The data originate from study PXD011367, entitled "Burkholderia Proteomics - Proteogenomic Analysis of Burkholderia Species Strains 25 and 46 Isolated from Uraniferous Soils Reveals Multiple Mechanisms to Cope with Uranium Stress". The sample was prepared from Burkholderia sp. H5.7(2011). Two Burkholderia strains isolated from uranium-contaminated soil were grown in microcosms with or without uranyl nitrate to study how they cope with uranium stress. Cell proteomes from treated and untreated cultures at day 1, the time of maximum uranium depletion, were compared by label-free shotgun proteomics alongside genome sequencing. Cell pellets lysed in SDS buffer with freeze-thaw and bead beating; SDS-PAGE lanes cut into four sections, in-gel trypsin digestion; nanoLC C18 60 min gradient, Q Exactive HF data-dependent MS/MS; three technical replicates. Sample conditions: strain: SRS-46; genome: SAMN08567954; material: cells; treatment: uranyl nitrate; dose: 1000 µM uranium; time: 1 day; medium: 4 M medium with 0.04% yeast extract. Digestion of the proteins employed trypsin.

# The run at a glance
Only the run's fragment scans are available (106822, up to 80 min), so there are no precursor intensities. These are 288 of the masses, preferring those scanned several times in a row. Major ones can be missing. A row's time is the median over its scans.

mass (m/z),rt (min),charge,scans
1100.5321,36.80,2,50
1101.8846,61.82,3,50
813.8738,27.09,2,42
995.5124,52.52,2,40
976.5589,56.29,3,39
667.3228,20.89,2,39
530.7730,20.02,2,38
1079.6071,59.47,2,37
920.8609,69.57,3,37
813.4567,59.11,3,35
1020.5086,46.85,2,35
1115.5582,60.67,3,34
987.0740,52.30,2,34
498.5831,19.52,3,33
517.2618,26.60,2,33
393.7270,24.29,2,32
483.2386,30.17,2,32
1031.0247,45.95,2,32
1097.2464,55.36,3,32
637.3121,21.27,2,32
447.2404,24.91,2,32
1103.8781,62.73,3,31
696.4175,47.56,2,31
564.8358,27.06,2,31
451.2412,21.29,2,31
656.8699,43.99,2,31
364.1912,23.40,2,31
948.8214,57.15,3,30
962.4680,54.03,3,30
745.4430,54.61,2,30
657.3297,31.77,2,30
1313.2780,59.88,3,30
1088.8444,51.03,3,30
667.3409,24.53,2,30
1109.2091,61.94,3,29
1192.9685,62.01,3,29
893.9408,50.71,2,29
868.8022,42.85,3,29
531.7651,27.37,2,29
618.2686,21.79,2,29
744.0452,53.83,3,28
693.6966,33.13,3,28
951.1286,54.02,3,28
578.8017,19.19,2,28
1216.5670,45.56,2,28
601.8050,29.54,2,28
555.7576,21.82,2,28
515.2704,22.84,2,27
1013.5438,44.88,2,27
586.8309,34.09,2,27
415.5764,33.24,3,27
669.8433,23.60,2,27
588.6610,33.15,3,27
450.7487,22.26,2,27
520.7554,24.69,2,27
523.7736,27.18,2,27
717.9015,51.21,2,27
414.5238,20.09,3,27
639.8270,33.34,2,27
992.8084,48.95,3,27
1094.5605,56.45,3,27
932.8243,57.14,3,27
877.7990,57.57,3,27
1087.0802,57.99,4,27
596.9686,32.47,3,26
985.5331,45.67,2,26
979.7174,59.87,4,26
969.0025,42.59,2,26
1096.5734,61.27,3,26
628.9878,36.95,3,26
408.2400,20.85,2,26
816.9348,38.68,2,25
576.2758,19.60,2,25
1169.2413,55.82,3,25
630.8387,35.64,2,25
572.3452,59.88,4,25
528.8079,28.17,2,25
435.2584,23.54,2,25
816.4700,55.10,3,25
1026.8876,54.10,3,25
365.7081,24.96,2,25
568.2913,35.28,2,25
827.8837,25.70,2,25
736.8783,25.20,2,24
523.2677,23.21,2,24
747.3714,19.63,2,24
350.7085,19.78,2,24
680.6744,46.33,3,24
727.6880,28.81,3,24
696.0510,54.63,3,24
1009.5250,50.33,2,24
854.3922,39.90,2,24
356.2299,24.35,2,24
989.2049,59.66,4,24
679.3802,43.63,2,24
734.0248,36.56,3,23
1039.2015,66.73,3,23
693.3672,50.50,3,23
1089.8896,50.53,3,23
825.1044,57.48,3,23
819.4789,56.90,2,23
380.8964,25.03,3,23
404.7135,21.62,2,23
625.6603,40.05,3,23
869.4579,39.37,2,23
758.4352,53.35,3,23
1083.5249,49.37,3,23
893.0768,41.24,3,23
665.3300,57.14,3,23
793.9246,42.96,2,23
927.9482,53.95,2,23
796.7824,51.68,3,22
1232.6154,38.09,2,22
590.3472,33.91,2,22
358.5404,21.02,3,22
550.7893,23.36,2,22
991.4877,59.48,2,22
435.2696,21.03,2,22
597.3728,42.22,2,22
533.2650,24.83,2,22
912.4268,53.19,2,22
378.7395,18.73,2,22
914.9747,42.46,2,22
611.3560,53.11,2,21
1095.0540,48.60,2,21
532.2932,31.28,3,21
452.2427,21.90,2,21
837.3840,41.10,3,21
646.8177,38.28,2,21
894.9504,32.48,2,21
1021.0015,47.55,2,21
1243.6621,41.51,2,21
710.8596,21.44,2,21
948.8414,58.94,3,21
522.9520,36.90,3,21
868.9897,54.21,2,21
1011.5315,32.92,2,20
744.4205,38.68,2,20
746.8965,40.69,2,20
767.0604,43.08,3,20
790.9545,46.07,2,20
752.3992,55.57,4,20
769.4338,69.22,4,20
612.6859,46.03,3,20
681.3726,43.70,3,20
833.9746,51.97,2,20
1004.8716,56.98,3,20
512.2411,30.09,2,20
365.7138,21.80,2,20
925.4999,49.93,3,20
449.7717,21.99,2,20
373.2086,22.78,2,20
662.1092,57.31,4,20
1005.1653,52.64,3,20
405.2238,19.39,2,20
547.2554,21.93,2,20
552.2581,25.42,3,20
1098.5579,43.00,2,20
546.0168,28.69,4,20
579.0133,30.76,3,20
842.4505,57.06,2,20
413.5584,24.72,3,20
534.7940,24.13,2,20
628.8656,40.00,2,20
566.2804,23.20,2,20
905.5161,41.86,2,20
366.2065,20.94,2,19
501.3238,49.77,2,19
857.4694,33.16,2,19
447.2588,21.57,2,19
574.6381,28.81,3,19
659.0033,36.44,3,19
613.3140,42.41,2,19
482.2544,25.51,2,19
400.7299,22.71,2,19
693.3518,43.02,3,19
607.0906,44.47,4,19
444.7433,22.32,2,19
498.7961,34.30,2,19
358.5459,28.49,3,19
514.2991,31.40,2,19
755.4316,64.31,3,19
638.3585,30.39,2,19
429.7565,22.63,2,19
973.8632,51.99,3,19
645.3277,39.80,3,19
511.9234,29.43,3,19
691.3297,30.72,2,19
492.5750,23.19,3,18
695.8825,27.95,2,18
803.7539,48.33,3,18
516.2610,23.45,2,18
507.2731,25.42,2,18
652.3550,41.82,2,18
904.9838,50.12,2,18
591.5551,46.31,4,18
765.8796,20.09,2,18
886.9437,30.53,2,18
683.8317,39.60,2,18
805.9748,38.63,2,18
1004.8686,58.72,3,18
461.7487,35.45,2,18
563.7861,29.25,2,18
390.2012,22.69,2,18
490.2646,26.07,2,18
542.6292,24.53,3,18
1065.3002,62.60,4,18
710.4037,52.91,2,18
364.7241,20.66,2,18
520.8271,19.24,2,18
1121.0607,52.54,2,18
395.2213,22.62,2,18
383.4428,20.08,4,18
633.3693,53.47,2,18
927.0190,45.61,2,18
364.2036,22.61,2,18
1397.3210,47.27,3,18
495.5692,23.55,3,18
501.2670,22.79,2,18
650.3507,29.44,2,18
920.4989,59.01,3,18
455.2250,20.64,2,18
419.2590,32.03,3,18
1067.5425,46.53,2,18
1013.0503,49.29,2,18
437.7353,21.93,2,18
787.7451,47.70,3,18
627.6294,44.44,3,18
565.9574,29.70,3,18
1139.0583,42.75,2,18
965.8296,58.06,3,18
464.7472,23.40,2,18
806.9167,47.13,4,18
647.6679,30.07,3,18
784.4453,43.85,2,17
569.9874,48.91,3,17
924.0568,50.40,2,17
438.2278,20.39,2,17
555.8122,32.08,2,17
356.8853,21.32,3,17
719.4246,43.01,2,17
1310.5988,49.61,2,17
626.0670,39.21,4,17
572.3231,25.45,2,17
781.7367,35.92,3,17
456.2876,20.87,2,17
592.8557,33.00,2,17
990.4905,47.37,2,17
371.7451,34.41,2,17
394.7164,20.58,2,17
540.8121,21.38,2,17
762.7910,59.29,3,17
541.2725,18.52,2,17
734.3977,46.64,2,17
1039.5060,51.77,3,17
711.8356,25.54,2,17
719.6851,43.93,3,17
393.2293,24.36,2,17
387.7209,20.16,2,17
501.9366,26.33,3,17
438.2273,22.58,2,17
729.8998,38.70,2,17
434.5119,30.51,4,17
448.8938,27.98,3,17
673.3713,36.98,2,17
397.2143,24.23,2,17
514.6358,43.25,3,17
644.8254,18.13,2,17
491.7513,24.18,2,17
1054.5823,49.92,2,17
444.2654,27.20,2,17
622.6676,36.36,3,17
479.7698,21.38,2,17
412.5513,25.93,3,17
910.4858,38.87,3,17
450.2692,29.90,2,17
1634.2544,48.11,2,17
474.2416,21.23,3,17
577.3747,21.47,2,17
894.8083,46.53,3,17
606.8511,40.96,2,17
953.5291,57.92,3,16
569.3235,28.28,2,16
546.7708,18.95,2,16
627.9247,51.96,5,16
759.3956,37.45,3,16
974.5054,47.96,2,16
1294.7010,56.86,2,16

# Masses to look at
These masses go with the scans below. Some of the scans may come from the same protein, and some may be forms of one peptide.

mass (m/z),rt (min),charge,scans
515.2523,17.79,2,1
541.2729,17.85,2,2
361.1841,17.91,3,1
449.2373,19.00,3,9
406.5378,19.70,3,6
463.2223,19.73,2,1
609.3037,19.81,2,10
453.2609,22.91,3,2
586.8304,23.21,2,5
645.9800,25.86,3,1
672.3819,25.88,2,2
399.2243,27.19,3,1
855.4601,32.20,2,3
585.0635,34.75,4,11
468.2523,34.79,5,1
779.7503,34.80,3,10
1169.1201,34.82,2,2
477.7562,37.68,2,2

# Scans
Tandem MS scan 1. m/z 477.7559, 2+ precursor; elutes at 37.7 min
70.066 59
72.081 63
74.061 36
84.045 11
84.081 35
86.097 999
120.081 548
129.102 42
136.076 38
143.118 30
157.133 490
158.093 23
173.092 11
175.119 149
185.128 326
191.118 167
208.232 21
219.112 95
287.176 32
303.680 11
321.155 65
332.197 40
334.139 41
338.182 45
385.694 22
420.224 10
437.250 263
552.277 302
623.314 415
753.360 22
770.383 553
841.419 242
Likeliest peptide: LAFADVYR (confident, 99%)
Source protein: Gamma-glutamyltransferase (WK67_17705, A0AAU8UKK4, Burkholderia ubonensis)
Explained peaks:
ion	m/z
V immonium	72.08
L/I immonium	86.10
F immonium	120.08
Y immonium	136.08
a2	157.13
y1-NH3	158.09
y1	175.12
b2	185.13
internal-AF-CO	191.12
internal-AF	219.11
y2-NH3	321.16
b3	332.20
internal-FAD	334.14
y2	338.18
y6 2+	385.69
y3-NH3	420.22
y3	437.25
y4	552.28
y5	623.31
y6-NH3	753.36
y6	770.38
y7	841.42

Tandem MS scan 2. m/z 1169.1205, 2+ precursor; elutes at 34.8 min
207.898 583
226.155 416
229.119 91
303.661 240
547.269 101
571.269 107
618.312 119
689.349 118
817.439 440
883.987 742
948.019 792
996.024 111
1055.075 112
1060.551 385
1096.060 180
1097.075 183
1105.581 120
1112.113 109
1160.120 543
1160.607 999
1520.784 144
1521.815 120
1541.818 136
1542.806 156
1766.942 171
Likeliest peptide: DLVDGAPKPVKEGVDKAAAEEAK (confident, 99%)
Source protein: Large ribosomal subunit protein bL12 (rplL, A0A104EZI5, Burkholderia ubonensis)
Explained peaks:
ion	m/z
internal-PK	226.16
b2	229.12
y5	547.27
b6	571.27
y6	618.31
y7	689.35
y8	817.44
y17 2+	883.99
y19 2+	948.02
b20 2+	996.02
y21 2+	1055.08
b21 2+	1060.55
b22 2+	1096.06
precursor-H2O 2+	1160.12
precursor-NH3 2+	1160.61
b15	1520.78
y15	1541.82
y17	1766.94

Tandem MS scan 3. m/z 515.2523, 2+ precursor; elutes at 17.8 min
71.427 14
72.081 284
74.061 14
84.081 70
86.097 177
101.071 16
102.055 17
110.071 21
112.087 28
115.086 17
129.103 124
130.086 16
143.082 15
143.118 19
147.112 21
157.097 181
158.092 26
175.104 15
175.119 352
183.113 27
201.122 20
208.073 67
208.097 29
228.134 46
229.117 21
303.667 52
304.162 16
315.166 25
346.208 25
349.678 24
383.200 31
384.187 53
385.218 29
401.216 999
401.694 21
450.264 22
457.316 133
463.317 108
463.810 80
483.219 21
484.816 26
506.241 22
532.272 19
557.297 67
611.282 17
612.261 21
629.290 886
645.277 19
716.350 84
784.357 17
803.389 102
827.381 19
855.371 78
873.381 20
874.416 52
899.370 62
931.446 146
Likeliest peptide: unassigned

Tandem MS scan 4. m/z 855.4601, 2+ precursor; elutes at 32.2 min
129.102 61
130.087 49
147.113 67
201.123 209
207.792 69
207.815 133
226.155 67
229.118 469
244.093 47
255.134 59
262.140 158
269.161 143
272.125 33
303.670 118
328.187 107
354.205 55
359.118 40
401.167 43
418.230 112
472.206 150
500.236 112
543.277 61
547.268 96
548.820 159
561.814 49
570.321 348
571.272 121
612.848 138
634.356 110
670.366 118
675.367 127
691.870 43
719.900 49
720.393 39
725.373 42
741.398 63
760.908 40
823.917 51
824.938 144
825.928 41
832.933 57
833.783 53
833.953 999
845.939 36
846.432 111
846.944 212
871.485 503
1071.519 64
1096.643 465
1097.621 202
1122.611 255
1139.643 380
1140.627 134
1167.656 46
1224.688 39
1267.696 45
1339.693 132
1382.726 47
Against scan 2, this peptide measures about 627.32 Da lighter. The peaks in common include scan 2's b2 and b6. Shifted by that mass, divided by the ion's charge: scan 2's y17 to 1139.64 (y10 here), y17 2+ to 570.32 (y10 2+ here), y19 2+ to 634.36 (y12 2+ here), y21 2+ to 741.40 (y14 2+ here).
Likeliest peptide: DLVDGAPK[+43.0058]PVKEGVDK (fairly confident, 90%)
Source protein: Large ribosomal subunit protein bL12 (rplL, A0A104EZI5, Burkholderia ubonensis)
Explained peaks:
ion	m/z
y1-H2O	129.10
y1-NH3	130.09
y1	147.11
a2	201.12
b2	229.12
internal-DGA	244.09
y2	262.14
internal-PK[+43.0058]	269.16
internal-VDG	272.13
b3	328.19
internal-EGVD	401.17
y4	418.23
b5	500.24
a6	543.28
y5	547.27
y10-NH3 2+	561.81
y10 2+	570.32
b6	571.27
y12 2+	634.36
y6	675.37
y13 2+	691.87
y14 2+	741.40
precursor-NH3 2+	846.94
y8	871.49
y10-NH3	1122.61
y10	1139.64
y12	1267.70
y13	1382.73

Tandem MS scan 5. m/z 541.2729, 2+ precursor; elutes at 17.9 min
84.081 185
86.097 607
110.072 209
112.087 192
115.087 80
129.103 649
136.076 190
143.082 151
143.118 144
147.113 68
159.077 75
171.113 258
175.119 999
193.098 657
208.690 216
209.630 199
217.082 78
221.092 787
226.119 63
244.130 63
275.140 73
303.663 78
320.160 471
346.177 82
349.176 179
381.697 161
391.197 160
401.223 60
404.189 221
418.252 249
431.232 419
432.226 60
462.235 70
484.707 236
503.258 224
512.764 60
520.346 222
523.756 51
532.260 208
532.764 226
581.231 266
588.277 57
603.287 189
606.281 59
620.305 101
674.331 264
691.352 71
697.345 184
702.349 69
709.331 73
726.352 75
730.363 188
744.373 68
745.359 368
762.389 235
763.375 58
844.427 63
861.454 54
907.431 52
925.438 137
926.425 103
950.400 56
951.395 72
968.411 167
Likeliest peptide: GYVAASDSRR (confident, 99%)
Source protein: Gamma-glutamyltransferase (WK67_17705, A0AAU8UKK4, Burkholderia ubonensis)
Explained peaks:
ion	m/z
R-NH3 immonium	112.09
internal-AA-CO	115.09
Y immonium	136.08
internal-AA	143.08
internal-VA-CO	143.12
internal-AS	159.08
internal-VA	171.11
y1	175.12
a2	193.10
b2	221.09
b3	320.16
y6 2+	346.18
y7 2+	381.70
b4	391.20
y3-NH3	401.22
y3	418.25
y8 2+	431.23
b5	462.24
y9 2+	512.76
precursor-H2O 2+	532.26
precursor-NH3 2+	532.76
y5-NH3	603.29
y5	620.31
y6-NH3	674.33
y6	691.35
y7-H2O	744.37
y7-NH3	745.36
y7	762.39
y8-NH3	844.43
y8	861.45
b9	907.43

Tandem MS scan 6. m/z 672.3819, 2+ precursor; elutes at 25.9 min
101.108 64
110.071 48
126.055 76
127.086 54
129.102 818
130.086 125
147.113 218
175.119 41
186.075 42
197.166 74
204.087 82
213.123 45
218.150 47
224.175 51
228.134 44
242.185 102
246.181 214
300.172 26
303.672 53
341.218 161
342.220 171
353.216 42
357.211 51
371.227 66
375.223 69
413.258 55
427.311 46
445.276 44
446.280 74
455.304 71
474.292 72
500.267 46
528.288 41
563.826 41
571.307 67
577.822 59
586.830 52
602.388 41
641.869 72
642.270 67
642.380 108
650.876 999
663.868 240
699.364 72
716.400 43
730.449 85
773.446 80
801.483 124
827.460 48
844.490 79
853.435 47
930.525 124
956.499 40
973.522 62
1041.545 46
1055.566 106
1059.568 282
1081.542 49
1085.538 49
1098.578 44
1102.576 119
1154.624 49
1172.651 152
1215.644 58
Likeliest peptide: KLEEAGAK[+43.0058]VEVK (fairly confident, 90%)
Source protein: Large ribosomal subunit protein bL12 (rplL, A0A104EZI5, Burkholderia ubonensis)
Explained peaks:
ion	m/z
a1	101.11
y1-H2O	129.10
y1-NH3	130.09
y1	147.11
b2-H2O	224.18
b2	242.19
y2	246.18
b3-H2O	353.22
y3-H2O	357.21
b3	371.23
y3	375.22
y4	474.29
b4	500.27
b5	571.31
precursor-NH3 2+	663.87
b7	699.36
y7	773.45
y8-NH3	827.46
y8	844.49
b8-NH3	853.44
y9-NH3	956.50
y9	973.52
b10-NH3	1081.54
y10-NH3	1085.54
b10	1098.58
y10	1102.58
y11	1215.64

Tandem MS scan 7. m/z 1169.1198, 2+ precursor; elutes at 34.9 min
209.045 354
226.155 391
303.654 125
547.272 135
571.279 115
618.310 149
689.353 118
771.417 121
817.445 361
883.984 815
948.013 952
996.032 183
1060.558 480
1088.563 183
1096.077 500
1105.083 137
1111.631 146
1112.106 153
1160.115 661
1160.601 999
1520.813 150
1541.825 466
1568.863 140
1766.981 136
Same precursor as scan 2 and at about the same time. Recurring here: scan 2's b22 2+, y5, y6, y7, y8, y15, y17 2+ and y19 2+.
Likeliest peptide: DLVDGAPKPVKEGVDKAAAEEAK (confident, 99%)
Source protein: Large ribosomal subunit protein bL12 (rplL, A0A104EZI5, Burkholderia ubonensis)
Explained peaks:
ion	m/z
internal-PK	226.16
y5	547.27
b6	571.28
y6	618.31
y7	689.35
y15 2+	771.42
y8	817.45
y17 2+	883.98
y19 2+	948.01
b20 2+	996.03
b21 2+	1060.56
y11	1088.56
b22 2+	1096.08
y22 2+	1111.63
precursor-H2O 2+	1160.12
precursor-NH3 2+	1160.60
b15	1520.81
y15	1541.83
y17	1766.98

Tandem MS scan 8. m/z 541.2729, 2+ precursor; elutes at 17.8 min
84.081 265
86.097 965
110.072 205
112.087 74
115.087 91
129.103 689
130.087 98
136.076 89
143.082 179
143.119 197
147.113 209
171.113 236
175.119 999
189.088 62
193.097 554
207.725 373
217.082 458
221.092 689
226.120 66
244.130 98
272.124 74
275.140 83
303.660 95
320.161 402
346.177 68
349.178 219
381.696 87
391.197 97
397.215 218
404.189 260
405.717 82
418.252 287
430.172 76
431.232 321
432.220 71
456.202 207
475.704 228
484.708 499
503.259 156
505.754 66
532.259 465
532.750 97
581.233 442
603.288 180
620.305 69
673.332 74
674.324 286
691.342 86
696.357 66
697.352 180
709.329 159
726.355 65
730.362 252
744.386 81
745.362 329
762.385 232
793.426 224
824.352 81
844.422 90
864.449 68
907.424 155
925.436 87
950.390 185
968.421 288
Same precursor as scan 5 and at about the same time. The peaks in common include scan 5's y1, y3, y5, y6, y6 2+, y7, y7 2+ and y8 2+.
Likeliest peptide: GYVAASDSRR (confident, 99%)
Source protein: Gamma-glutamyltransferase (WK67_17705, A0AAU8UKK4, Burkholderia ubonensis)
Explained peaks:
ion	m/z
R-NH3 immonium	112.09
Y immonium	136.08
y1	175.12
a2	193.10
b2	221.09
b3	320.16
y6 2+	346.18
y7 2+	381.70
b4	391.20
y3	418.25
y8 2+	431.23
precursor-H2O 2+	532.26
y5-NH3	603.29
y5	620.31
y6-H2O	673.33
y6-NH3	674.32
y6	691.34
y7-NH3	745.36
y7	762.39
y8-NH3	844.42
b9	907.42

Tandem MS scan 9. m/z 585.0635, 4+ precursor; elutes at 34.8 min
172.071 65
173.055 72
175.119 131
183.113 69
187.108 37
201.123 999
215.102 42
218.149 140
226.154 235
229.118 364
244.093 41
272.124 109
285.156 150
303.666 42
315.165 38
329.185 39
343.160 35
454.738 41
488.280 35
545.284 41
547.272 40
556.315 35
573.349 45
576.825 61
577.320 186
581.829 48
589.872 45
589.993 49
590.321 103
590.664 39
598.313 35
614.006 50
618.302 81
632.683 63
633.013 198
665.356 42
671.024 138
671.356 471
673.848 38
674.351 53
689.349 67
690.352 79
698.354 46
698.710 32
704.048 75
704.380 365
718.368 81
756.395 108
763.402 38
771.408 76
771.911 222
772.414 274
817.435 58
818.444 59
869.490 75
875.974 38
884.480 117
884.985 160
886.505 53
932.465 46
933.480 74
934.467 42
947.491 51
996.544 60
The same neutral mass as scan 7, at another charge and at about the same time. Shared peaks include scan 7's y5, y6, y7, y8 and y15 2+.
Likeliest peptide: DLVDGAPKPVKEGVDKAAAEEAK (fairly confident, 90%)
Source protein: Large ribosomal subunit protein bL12 (rplL, A0A104EZI5, Burkholderia ubonensis)
Explained peaks:
ion	m/z
a2	201.12
y2	218.15
b2	229.12
internal-DGA	244.09
internal-VDG	272.12
internal-KEG	315.17
y3-H2O	329.19
internal-VDGA	343.16
y5	547.27
y6	618.30
y7	689.35
y15 2+	771.41
y8	817.44
y8 isotope	818.44
y9	932.47

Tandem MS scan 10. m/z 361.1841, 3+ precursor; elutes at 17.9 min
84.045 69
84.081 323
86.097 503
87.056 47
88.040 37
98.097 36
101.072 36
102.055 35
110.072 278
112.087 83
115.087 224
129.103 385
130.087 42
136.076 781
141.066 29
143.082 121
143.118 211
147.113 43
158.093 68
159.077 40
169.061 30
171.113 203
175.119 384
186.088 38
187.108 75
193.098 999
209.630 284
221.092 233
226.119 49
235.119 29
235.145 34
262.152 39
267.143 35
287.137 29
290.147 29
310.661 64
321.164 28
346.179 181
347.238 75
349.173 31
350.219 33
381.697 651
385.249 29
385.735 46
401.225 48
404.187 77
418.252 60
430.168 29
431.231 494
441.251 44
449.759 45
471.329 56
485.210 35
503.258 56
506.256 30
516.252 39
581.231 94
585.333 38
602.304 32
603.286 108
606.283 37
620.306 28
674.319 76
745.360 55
Same neutral mass as scan 5, in a different charge state and at about the same time. The peaks in common include that scan's b2, y1, y3, y5, y6 2+, y7 2+ and y8 2+.
Likeliest peptide: GYVAASDSRR (confident, 99%)
Source protein: Gamma-glutamyltransferase (WK67_17705, A0AAU8UKK4, Burkholderia ubonensis)
Explained peaks:
ion	m/z
D immonium	88.04
R-NH3 immonium	112.09
internal-AA-CO	115.09
Y immonium	136.08
internal-AS-H2O	141.07
internal-AA	143.08
internal-VA-CO	143.12
y1-NH3	158.09
internal-AS	159.08
internal-VA	171.11
y1	175.12
a2	193.10
y3 2+	209.63
b2	221.09
y4 2+	267.14
y5 2+	310.66
y6 2+	346.18
y7 2+	381.70
y3-NH3	401.23
y3	418.25
y8 2+	431.23
y4-NH3	516.25
y5-H2O	602.30
y5-NH3	603.29
y5	620.31
y6-NH3	674.32
y7-NH3	745.36

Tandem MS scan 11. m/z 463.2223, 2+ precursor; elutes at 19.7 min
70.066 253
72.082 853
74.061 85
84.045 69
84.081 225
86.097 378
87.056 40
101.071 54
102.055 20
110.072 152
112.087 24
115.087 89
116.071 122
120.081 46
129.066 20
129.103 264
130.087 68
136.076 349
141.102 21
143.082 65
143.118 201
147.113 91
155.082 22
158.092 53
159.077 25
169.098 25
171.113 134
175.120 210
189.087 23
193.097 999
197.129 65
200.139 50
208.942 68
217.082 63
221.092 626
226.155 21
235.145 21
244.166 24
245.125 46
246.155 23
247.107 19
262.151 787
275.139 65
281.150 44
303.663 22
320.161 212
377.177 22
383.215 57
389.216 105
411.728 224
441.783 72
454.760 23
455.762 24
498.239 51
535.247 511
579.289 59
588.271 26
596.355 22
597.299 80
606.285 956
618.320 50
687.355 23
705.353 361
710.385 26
Compared with scan 10, the neutral mass is about 156.10 Da lighter. The peaks in common include scan 10's b2 and y1. Shifted by that mass: scan 10's y3 to 262.15 (y2 here).
Likeliest peptide: GYVAASDSR (confident, 99%)
Source protein: Gamma-glutamyltransferase (WK67_17705, A0AAU8UKK4, Burkholderia ubonensis)
Explained peaks:
ion	m/z
V immonium	72.08
R-NH3 immonium	112.09
internal-AA-CO	115.09
Y immonium	136.08
internal-AA	143.08
internal-VA-CO	143.12
y1-NH3	158.09
internal-AS	159.08
internal-VA	171.11
y1	175.12
a2	193.10
b2	221.09
y2-NH3	245.13
y2	262.15
b3	320.16
y3	377.18
y5	535.25
y6-H2O	588.27
y6	606.29
y7	705.35

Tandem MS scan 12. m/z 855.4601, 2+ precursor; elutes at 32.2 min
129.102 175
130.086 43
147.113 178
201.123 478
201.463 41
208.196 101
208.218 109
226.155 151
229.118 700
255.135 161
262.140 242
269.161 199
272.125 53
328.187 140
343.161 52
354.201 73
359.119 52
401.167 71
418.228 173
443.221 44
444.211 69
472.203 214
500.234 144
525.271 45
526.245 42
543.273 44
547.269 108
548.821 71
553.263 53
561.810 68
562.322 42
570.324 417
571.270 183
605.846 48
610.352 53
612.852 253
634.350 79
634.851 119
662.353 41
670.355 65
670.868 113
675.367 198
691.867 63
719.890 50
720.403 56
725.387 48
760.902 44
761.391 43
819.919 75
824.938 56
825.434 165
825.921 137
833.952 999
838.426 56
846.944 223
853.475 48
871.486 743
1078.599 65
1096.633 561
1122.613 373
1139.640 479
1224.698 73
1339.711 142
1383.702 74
Same precursor as scan 4 and at about the same time. The peaks in common include scan 4's y4, y5, y6, y8, y10, y10 2+, y12 2+ and y13 2+.
Likeliest peptide: DLVDGAPK[+43.0058]PVKEGVDK (fairly confident, 90%)
Source protein: Large ribosomal subunit protein bL12 (rplL, A0A104EZI5, Burkholderia ubonensis)
Explained peaks:
ion	m/z
y1-H2O	129.10
y1-NH3	130.09
y1	147.11
a2	201.12
b2	229.12
y2	262.14
internal-PK[+43.0058]	269.16
internal-VDG	272.13
b3	328.19
internal-VDGA	343.16
internal-EGVD	401.17
y4	418.23
b5	500.23
a6	543.27
y5	547.27
b6-H2O	553.26
y10-NH3 2+	561.81
y10 2+	570.32
b6	571.27
y11 2+	605.85
internal-PVKEGV	610.35
y12 2+	634.35
y12 2+ isotope	634.85
y6	675.37
y13 2+	691.87
precursor-NH3 2+	846.94
y8-H2O	853.48
y8	871.49
y10-NH3	1122.61
y10	1139.64

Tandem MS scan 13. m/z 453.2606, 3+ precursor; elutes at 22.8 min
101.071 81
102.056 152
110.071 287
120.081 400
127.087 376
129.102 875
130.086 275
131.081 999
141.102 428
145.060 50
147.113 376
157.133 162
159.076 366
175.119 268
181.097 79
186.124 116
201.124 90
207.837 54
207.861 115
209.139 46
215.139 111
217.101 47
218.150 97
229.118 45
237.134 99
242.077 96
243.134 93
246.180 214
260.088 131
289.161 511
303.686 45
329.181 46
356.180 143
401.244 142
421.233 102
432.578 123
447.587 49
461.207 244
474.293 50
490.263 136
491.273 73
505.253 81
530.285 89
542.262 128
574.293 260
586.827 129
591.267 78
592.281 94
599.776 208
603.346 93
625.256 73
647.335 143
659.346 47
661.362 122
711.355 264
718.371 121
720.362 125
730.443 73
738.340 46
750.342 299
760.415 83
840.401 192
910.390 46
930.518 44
Likeliest peptide: [+57.0215]-KLEEAGAKVEVK (tentative, 45%); or K[+57.0215]LEEAGAKVEVK (tentative, 45%)
Source protein: Large ribosomal subunit protein bL12 (rplL, A0A104EZI5, Burkholderia ubonensis)
Explained peaks (first sequence):
ion	m/z
E immonium	102.06
y1-H2O	129.10
y1-NH3	130.09
b2-H2O 2+	141.10
y1	147.11
b1	186.12
y2	246.18
y8 2+	401.24
precursor-NH3 3+	447.59
y4	474.29
y10 2+	530.29
y11 2+	586.83
y7	730.44
y9	930.52

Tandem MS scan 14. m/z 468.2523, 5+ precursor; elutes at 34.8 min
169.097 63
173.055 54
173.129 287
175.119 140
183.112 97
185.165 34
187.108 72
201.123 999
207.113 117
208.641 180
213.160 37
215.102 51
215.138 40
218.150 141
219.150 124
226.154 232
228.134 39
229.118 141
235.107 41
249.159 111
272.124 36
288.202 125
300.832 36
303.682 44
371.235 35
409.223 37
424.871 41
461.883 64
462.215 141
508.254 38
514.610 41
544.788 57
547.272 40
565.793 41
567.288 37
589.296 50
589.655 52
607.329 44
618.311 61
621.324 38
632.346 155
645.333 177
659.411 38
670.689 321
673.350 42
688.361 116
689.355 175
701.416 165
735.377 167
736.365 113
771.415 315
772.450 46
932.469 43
The same neutral mass as scan 7, in a different charge state and at about the same time. Recurring here: that scan's y5, y6, y7 and y15 2+.
Likeliest peptide: DLVDGAPKPVKEGVDKAAAEEAK (confident, 99%)
Source protein: Large ribosomal subunit protein bL12 (rplL, A0A104EZI5, Burkholderia ubonensis)
Explained peaks:
ion	m/z
internal-AP	169.10
internal-DG	173.06
internal-LV-CO	185.17
internal-VD-CO	187.11
a2	201.12
internal-LV	213.16
internal-VD	215.10
y2	218.15
internal-PK	226.15
b2	229.12
internal-VDG	272.12
y8 2+	409.22
y15 3+	514.61
y11 2+	544.79
y5	547.27
y17 3+	589.66
y6	618.31
y19 3+	632.35
b13-NH3 2+	645.33
y20 3+	670.69
y13 2+	673.35
y7	689.36
y15 2+	771.42
y9	932.47

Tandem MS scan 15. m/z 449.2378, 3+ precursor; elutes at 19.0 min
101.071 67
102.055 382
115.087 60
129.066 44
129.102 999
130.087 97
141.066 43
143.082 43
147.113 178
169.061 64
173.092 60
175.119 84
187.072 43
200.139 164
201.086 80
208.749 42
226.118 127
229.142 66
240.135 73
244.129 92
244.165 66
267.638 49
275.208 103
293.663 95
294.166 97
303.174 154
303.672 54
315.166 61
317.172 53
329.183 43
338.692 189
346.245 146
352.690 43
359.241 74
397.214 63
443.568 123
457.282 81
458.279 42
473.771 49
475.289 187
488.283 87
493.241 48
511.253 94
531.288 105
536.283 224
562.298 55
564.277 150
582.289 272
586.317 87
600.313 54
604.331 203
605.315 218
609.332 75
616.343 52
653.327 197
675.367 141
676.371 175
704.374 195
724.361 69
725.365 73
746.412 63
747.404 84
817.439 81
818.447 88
Likeliest peptide: EGVDKAAAEEAKK (confident, 99%)
Source protein: Large ribosomal subunit protein bL12 (rplL, A0A104EZI5, Burkholderia ubonensis)
Explained peaks:
ion	m/z
a1	102.06
y1-H2O	129.10
y1-NH3	130.09
y1	147.11
b2-H2O	169.06
b2	187.07
y4-H2O 2+	229.14
y2	275.21
y5-H2O 2+	293.66
y6-H2O 2+	329.18
y3	346.25
y4-H2O	457.28
y4	475.29
b5-H2O	511.25
b6-H2O	582.29
y5-H2O	586.32
y12-NH3 2+	600.31
y5	604.33
b7-H2O	653.33
y6	675.37
b8-H2O	724.36
y7	746.41
y8	817.44
Further peaks fit a co-eluting peptide: AKDSAEQQEAIR/3 at m/z 449.23, with y1 175.12, b2 200.14, b3 315.17, y3 359.24, y4 488.28, y5 616.34

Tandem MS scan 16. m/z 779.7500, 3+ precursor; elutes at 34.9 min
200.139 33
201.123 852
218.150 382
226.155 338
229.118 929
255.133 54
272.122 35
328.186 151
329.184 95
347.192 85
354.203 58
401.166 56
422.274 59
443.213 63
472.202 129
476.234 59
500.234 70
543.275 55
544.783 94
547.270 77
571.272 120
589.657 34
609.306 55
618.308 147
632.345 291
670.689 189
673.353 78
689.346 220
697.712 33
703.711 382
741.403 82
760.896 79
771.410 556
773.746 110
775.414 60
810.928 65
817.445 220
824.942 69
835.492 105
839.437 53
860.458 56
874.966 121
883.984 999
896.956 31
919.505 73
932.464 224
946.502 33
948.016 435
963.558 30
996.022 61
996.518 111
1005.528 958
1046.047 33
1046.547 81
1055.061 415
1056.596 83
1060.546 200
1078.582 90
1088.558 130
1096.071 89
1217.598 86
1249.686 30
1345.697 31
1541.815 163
Same neutral mass as scan 2, at another charge and at about the same time. The peaks in common include scan 2's y5, y6, y7, y8, y15, y17 2+, y19 2+ and y21 2+.
Likeliest peptide: DLVDGAPKPVKEGVDKAAAEEAK (confident, 99%)
Source protein: Large ribosomal subunit protein bL12 (rplL, A0A104EZI5, Burkholderia ubonensis)
Explained peaks:
ion	m/z
y2-H2O	200.14
a2	201.12
y2	218.15
internal-PK	226.16
b2	229.12
internal-VDG	272.12
b3	328.19
y3-H2O	329.18
y3	347.19
internal-EGVD	401.17
internal-PKPV	422.27
b4	443.21
y4	476.23
b5	500.23
a6	543.28
y11 2+	544.78
y5	547.27
b6	571.27
y12 2+	609.31
y6	618.31
y20 3+	670.69
y13 2+	673.35
y7	689.35
y21 3+	703.71
y22 3+	741.40
b15 2+	760.90
y15 2+	771.41
precursor-H2O 3+	773.75
y8	817.45
b16 2+	824.94
b17 2+	860.46
y17 2+	883.98
y18 2+	919.51
y9	932.46
y19 2+	948.02
b20 2+	996.02
y20-H2O 2+	996.52
y20 2+	1005.53
y21-H2O 2+	1046.05
y21-NH3 2+	1046.55
y21 2+	1055.06
b21 2+	1060.55
y11	1088.56
b22 2+	1096.07
y12	1217.60
b12	1249.69
y13	1345.70
y15	1541.82

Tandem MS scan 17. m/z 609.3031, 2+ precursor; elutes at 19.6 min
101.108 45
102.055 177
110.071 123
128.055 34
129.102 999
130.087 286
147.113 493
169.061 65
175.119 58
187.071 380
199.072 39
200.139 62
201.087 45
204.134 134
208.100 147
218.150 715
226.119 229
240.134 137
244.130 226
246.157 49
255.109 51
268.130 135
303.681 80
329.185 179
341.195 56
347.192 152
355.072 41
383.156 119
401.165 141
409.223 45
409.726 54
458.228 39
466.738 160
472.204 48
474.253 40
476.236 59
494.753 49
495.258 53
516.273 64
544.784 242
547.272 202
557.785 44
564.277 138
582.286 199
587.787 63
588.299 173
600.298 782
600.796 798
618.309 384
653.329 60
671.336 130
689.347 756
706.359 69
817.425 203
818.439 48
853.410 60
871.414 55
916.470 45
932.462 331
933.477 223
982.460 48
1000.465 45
Against scan 15, the neutral mass is about 128.10 Da lighter. Recurring here: that scan's b2 and y1. Moved by the same mass: scan 15's y3 to 218.15 (y2 here), y4 to 347.19 (y3 here), y5 to 476.24 (y4 here), y6 to 547.27 (y5 here), y7 to 618.31 (y6 here).
Likeliest peptide: EGVDKAAAEEAK (confident, 99%)
Source protein: Large ribosomal subunit protein bL12 (rplL, A0A104EZI5, Burkholderia ubonensis)
Explained peaks:
ion	m/z
K immonium	101.11
a1	102.06
y1-H2O	129.10
y1-NH3	130.09
y1	147.11
b2-H2O	169.06
b2	187.07
y2-H2O	200.14
internal-AE	201.09
y2	218.15
internal-DK	244.13
b3-H2O	268.13
y3-H2O	329.19
y3	347.19
b4-H2O	383.16
b4	401.17
y8 2+	409.22
y4-H2O	458.23
y9 2+	466.74
y4	476.24
y10 2+	516.27
y11 2+	544.78
y5	547.27
b6-H2O	582.29
b6	600.30
precursor-NH3 2+	600.80
y6	618.31
b7-H2O	653.33
b7	671.34
y7	689.35
b9-H2O	853.41
b9	871.41
y9	932.46
b10	1000.47

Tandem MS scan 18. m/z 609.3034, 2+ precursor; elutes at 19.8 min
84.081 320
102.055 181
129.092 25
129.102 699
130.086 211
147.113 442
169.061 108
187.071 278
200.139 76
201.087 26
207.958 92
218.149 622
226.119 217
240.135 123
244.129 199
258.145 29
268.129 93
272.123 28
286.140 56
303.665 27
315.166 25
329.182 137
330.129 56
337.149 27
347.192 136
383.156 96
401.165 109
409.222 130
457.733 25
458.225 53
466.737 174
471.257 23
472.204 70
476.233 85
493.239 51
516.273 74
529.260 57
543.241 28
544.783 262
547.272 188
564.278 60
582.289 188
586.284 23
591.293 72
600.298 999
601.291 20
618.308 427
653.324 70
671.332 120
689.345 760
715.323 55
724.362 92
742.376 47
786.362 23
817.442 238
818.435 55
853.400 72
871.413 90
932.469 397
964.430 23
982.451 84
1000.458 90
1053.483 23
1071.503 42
Same precursor as scan 17 and at about the same time. Shared peaks include that scan's y5, y6, y7, y8 2+, y9, y9 2+, y10 2+ and y11 2+.
Likeliest peptide: EGVDKAAAEEAK (confident, 99%)
Source protein: Large ribosomal subunit protein bL12 (rplL, A0A104EZI5, Burkholderia ubonensis)
Explained peaks:
ion	m/z
K-NH3 immonium	84.08
a1	102.06
y1-H2O	129.10
y1-NH3	130.09
y1	147.11
b2-H2O	169.06
b2	187.07
y2-H2O	200.14
internal-AE	201.09
y2	218.15
internal-DK	244.13
a3	258.15
b3-H2O	268.13
internal-GVD	272.12
b3	286.14
internal-DKA	315.17
y3-H2O	329.18
internal-AEE	330.13
y3	347.19
b4-H2O	383.16
b4	401.17
y8 2+	409.22
y9-H2O 2+	457.73
y4-H2O	458.23
y9 2+	466.74
y4	476.23
y10 2+	516.27
b5	529.26
y11 2+	544.78
y5	547.27
b6-H2O	582.29
b6	600.30
y6	618.31
b7-H2O	653.32
b7	671.33
y7	689.35
b8-H2O	724.36
b8	742.38
y8	817.44
b9-H2O	853.40
b9	871.41
y9	932.47
b10-H2O	982.45
b10	1000.46
b11-H2O	1053.48
b11	1071.50

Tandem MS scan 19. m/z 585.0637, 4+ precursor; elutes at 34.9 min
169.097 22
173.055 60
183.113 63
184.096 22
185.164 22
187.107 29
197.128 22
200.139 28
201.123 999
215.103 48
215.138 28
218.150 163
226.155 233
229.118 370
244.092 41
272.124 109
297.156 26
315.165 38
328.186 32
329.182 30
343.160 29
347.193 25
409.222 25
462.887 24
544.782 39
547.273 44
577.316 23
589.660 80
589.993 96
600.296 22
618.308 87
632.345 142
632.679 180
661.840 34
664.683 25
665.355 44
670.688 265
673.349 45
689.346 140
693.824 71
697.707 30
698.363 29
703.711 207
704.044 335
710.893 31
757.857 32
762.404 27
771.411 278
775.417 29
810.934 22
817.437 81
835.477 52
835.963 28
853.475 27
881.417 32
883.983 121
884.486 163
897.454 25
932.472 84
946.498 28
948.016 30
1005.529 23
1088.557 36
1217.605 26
Same neutral mass as scan 14, at another charge and at about the same time. Shared peaks include that scan's y8 2+, y9, y11 2+, y13 2+, y15 2+, y17 3+, y19 3+ and y20 3+.
Likeliest peptide: DLVDGAPKPVKEGVDKAAAEEAK (confident, 99%)
Source protein: Large ribosomal subunit protein bL12 (rplL, A0A104EZI5, Burkholderia ubonensis)
Explained peaks:
ion	m/z
internal-AP	169.10
internal-DG	173.06
internal-VD-CO	187.11
internal-PV	197.13
y2-H2O	200.14
a2	201.12
internal-VD	215.10
y2	218.15
internal-PK	226.16
b2	229.12
internal-DGA	244.09
internal-VDG	272.12
internal-KEG-H2O	297.16
internal-KEG	315.17
b3	328.19
y3-H2O	329.18
internal-VDGA	343.16
y3	347.19
y8 2+	409.22
y11 2+	544.78
y5	547.27
y17 3+	589.66
y17 3+ isotope	589.99
y6-H2O	600.30
y6	618.31
y19 3+	632.35
y19 3+ isotope	632.68
y20 3+	670.69
y13 2+	673.35
y7	689.35
y21 3+	703.71
y21 3+ isotope	704.04
y15-H2O 2+	762.40
y15 2+	771.41
y8	817.44
y17 2+	883.98
y17 2+ isotope	884.49
y9	932.47
y19 2+	948.02
y20 2+	1005.53
y11	1088.56
y12	1217.61

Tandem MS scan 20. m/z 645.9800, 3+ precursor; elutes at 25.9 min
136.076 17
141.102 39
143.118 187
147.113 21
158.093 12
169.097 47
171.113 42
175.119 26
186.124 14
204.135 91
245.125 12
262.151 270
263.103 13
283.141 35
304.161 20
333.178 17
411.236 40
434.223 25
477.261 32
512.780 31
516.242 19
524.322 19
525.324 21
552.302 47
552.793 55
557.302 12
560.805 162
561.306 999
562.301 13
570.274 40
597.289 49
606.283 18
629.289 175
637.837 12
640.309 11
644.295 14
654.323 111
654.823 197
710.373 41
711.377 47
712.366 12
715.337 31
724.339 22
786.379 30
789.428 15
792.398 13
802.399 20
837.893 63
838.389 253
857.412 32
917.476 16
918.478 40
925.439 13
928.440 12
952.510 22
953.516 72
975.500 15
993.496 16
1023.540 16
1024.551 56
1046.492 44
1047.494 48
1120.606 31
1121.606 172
Likeliest peptide: no confident match

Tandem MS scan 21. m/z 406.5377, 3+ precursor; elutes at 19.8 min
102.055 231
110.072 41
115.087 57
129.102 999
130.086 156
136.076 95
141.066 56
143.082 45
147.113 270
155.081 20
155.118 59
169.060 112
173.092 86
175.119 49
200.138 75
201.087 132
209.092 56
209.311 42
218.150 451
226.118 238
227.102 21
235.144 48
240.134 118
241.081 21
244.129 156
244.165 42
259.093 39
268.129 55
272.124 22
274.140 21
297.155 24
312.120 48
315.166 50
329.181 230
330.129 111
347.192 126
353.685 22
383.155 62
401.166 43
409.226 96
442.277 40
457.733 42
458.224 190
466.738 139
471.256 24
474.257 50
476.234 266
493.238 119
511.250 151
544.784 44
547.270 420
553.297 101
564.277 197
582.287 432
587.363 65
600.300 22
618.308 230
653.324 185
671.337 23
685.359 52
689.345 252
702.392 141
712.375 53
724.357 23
The same neutral mass as scan 17, at another charge and at about the same time. Recurring here: that scan's y3, y4, y5, y6, y7, y8 2+, y9 2+ and y11 2+.
Likeliest peptide: EGVDKAAAEEAK (confident, 99%)
Source protein: Large ribosomal subunit protein bL12 (rplL, A0A104EZI5, Burkholderia ubonensis)
Explained peaks:
ion	m/z
a1	102.06
internal-AA-CO	115.09
y1-H2O	129.10
y1-NH3	130.09
internal-AA	143.08
y1	147.11
b2-H2O	169.06
internal-AE-CO	173.09
y2-H2O	200.14
internal-AE	201.09
y2	218.15
internal-EE-H2O	241.08
internal-DK	244.13
internal-EE	259.09
b3-H2O	268.13
internal-GVD	272.12
y5 2+	274.14
internal-AEE-H2O	312.12
internal-DKA	315.17
y3-H2O	329.18
internal-AEE	330.13
y3	347.19
b4-H2O	383.16
b4	401.17
y8 2+	409.23
y9-H2O 2+	457.73
y4-H2O	458.22
y9 2+	466.74
y4	476.23
b5-H2O	511.25
y11 2+	544.78
y5	547.27
b6-H2O	582.29
b6	600.30
y6	618.31
b7-H2O	653.32
b7	671.34
y7	689.35
b8-H2O	724.36

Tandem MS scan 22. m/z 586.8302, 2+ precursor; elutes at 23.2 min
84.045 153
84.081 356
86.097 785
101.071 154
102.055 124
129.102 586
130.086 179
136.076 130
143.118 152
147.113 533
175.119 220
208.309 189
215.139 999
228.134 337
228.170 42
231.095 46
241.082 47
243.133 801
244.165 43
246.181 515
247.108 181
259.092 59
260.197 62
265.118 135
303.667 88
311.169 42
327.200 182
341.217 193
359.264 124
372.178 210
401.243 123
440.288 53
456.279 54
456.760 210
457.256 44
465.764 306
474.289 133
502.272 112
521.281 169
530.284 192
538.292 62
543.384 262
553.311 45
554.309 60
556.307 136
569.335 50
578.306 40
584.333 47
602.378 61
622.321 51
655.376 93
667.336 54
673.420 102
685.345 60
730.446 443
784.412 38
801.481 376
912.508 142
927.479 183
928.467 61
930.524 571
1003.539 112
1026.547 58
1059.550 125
Compared with scan 6, this peptide measures about 171.10 Da lighter. Shared peaks include that scan's y1, y2 and y4. Moved by the same mass: that scan's b10 to 927.48 (b9 here).
Likeliest peptide: LEEAGAKVEVK (confident, 99%)
Source protein: Large ribosomal subunit protein bL12 (rplL, A0A104EZI5, Burkholderia ubonensis)
Explained peaks:
ion	m/z
E-H2O immonium	84.05
K-NH3 immonium	84.08
L/I immonium	86.10
E immonium	102.06
y1-H2O	129.10
y1-NH3	130.09
y1	147.11
a2	215.14
y2-H2O	228.17
internal-EE-CO	231.10
internal-EE-H2O	241.08
b2	243.13
y2	246.18
internal-EE	259.09
b3	372.18
y8 2+	401.24
y4-H2O	456.28
y9-H2O 2+	456.76
y9-NH3 2+	457.26
y9 2+	465.76
y4	474.29
y10-H2O 2+	521.28
y10 2+	530.28
precursor-NH3 2+	578.31
y5	602.38
y6	673.42
y7	730.45
y8	801.48
y9-H2O	912.51
b9	927.48
y9	930.52
b10	1026.55
y10	1059.55

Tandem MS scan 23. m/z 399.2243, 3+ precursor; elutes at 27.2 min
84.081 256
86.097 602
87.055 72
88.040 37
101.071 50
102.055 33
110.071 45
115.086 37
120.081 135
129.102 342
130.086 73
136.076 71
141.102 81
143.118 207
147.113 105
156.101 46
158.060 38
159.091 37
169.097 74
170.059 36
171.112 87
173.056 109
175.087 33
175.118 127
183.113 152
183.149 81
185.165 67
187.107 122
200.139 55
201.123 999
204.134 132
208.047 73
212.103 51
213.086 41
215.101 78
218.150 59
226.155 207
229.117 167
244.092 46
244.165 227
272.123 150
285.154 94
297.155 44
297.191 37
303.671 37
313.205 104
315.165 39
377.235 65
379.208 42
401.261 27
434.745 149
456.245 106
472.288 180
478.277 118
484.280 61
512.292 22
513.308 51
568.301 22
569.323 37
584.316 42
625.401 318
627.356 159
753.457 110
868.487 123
Likeliest peptide: unidentified

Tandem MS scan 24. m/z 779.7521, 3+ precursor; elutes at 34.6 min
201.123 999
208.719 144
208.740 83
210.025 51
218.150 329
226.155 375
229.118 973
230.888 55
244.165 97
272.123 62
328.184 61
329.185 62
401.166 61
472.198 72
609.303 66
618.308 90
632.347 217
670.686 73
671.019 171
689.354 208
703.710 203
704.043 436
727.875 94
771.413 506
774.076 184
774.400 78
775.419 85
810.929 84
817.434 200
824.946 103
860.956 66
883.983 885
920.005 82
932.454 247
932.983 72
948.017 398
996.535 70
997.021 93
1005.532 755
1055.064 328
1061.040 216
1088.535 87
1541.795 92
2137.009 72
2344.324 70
Same precursor as scan 16 and at about the same time. Shared peaks include that scan's y15, y15 2+, y17 2+, y19 2+, y20 2+, y20 3+, y21 2+ and y21 3+.
Likeliest peptide: DLVDGAPKPVKEGVDKAAAEEAK (confident, 99%)
Source protein: Large ribosomal subunit protein bL12 (rplL, A0A104EZI5, Burkholderia ubonensis)
Explained peaks:
ion	m/z
a2	201.12
y2	218.15
internal-PK	226.16
b2	229.12
internal-VDG	272.12
b3	328.18
y3-H2O	329.19
internal-EGVD	401.17
y12 2+	609.30
y6	618.31
y20 3+	670.69
y20 3+ isotope	671.02
y7	689.35
y21 3+	703.71
y21 3+ isotope	704.04
y15 2+	771.41
precursor-NH3 3+	774.08
y8	817.43
b16 2+	824.95
y17 2+	883.98
y9	932.45
y19 2+	948.02
y20-H2O 2+	996.54
y20-NH3 2+	997.02
y20 2+	1005.53
y21 2+	1055.06
y15	1541.80

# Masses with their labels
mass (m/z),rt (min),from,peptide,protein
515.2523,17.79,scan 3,unassigned,-
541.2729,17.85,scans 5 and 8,GYVAASDSRR,Gamma-glutamyltransferase (A0AAU8UKK4)
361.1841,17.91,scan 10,GYVAASDSRR,Gamma-glutamyltransferase (A0AAU8UKK4)
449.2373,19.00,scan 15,EGVDKAAAEEAKK,rplL
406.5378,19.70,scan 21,EGVDKAAAEEAK,rplL
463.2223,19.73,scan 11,GYVAASDSR,Gamma-glutamyltransferase (A0AAU8UKK4)
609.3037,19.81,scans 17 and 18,EGVDKAAAEEAK,rplL
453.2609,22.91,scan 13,[+57.0215]-KLEEAGAKVEVK (site uncertain),rplL
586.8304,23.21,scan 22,LEEAGAKVEVK,rplL
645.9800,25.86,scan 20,unassigned,-
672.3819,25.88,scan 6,KLEEAGAK[+43.0058]VEVK,rplL
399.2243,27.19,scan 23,unassigned,-
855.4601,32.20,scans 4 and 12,DLVDGAPK[+43.0058]PVKEGVDK,rplL
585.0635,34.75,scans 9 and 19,DLVDGAPKPVKEGVDKAAAEEAK,rplL
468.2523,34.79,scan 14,DLVDGAPKPVKEGVDKAAAEEAK,rplL
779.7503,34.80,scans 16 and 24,DLVDGAPKPVKEGVDKAAAEEAK,rplL
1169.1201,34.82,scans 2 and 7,DLVDGAPKPVKEGVDKAAAEEAK,rplL
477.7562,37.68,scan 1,LAFADVYR,Gamma-glutamyltransferase (A0AAU8UKK4)

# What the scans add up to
- Scans 1, 5, 8, 10 and 11: 3 peptides of Gamma-glutamyltransferase (WK67_17705, A0AAU8UKK4, Burkholderia ubonensis). These scans cover residues 304-311 and 530-539 of its 546 residues.
- Scans 2, 4, 6, 7, 9, 12, 13, 14, 15, 16, 17, 18, 19, 21, 22 and 24: 6 peptides of Large ribosomal subunit protein bL12 (rplL, A0A104EZI5, Burkholderia ubonensis). These scans cover residues 89-124 of its 124 residues.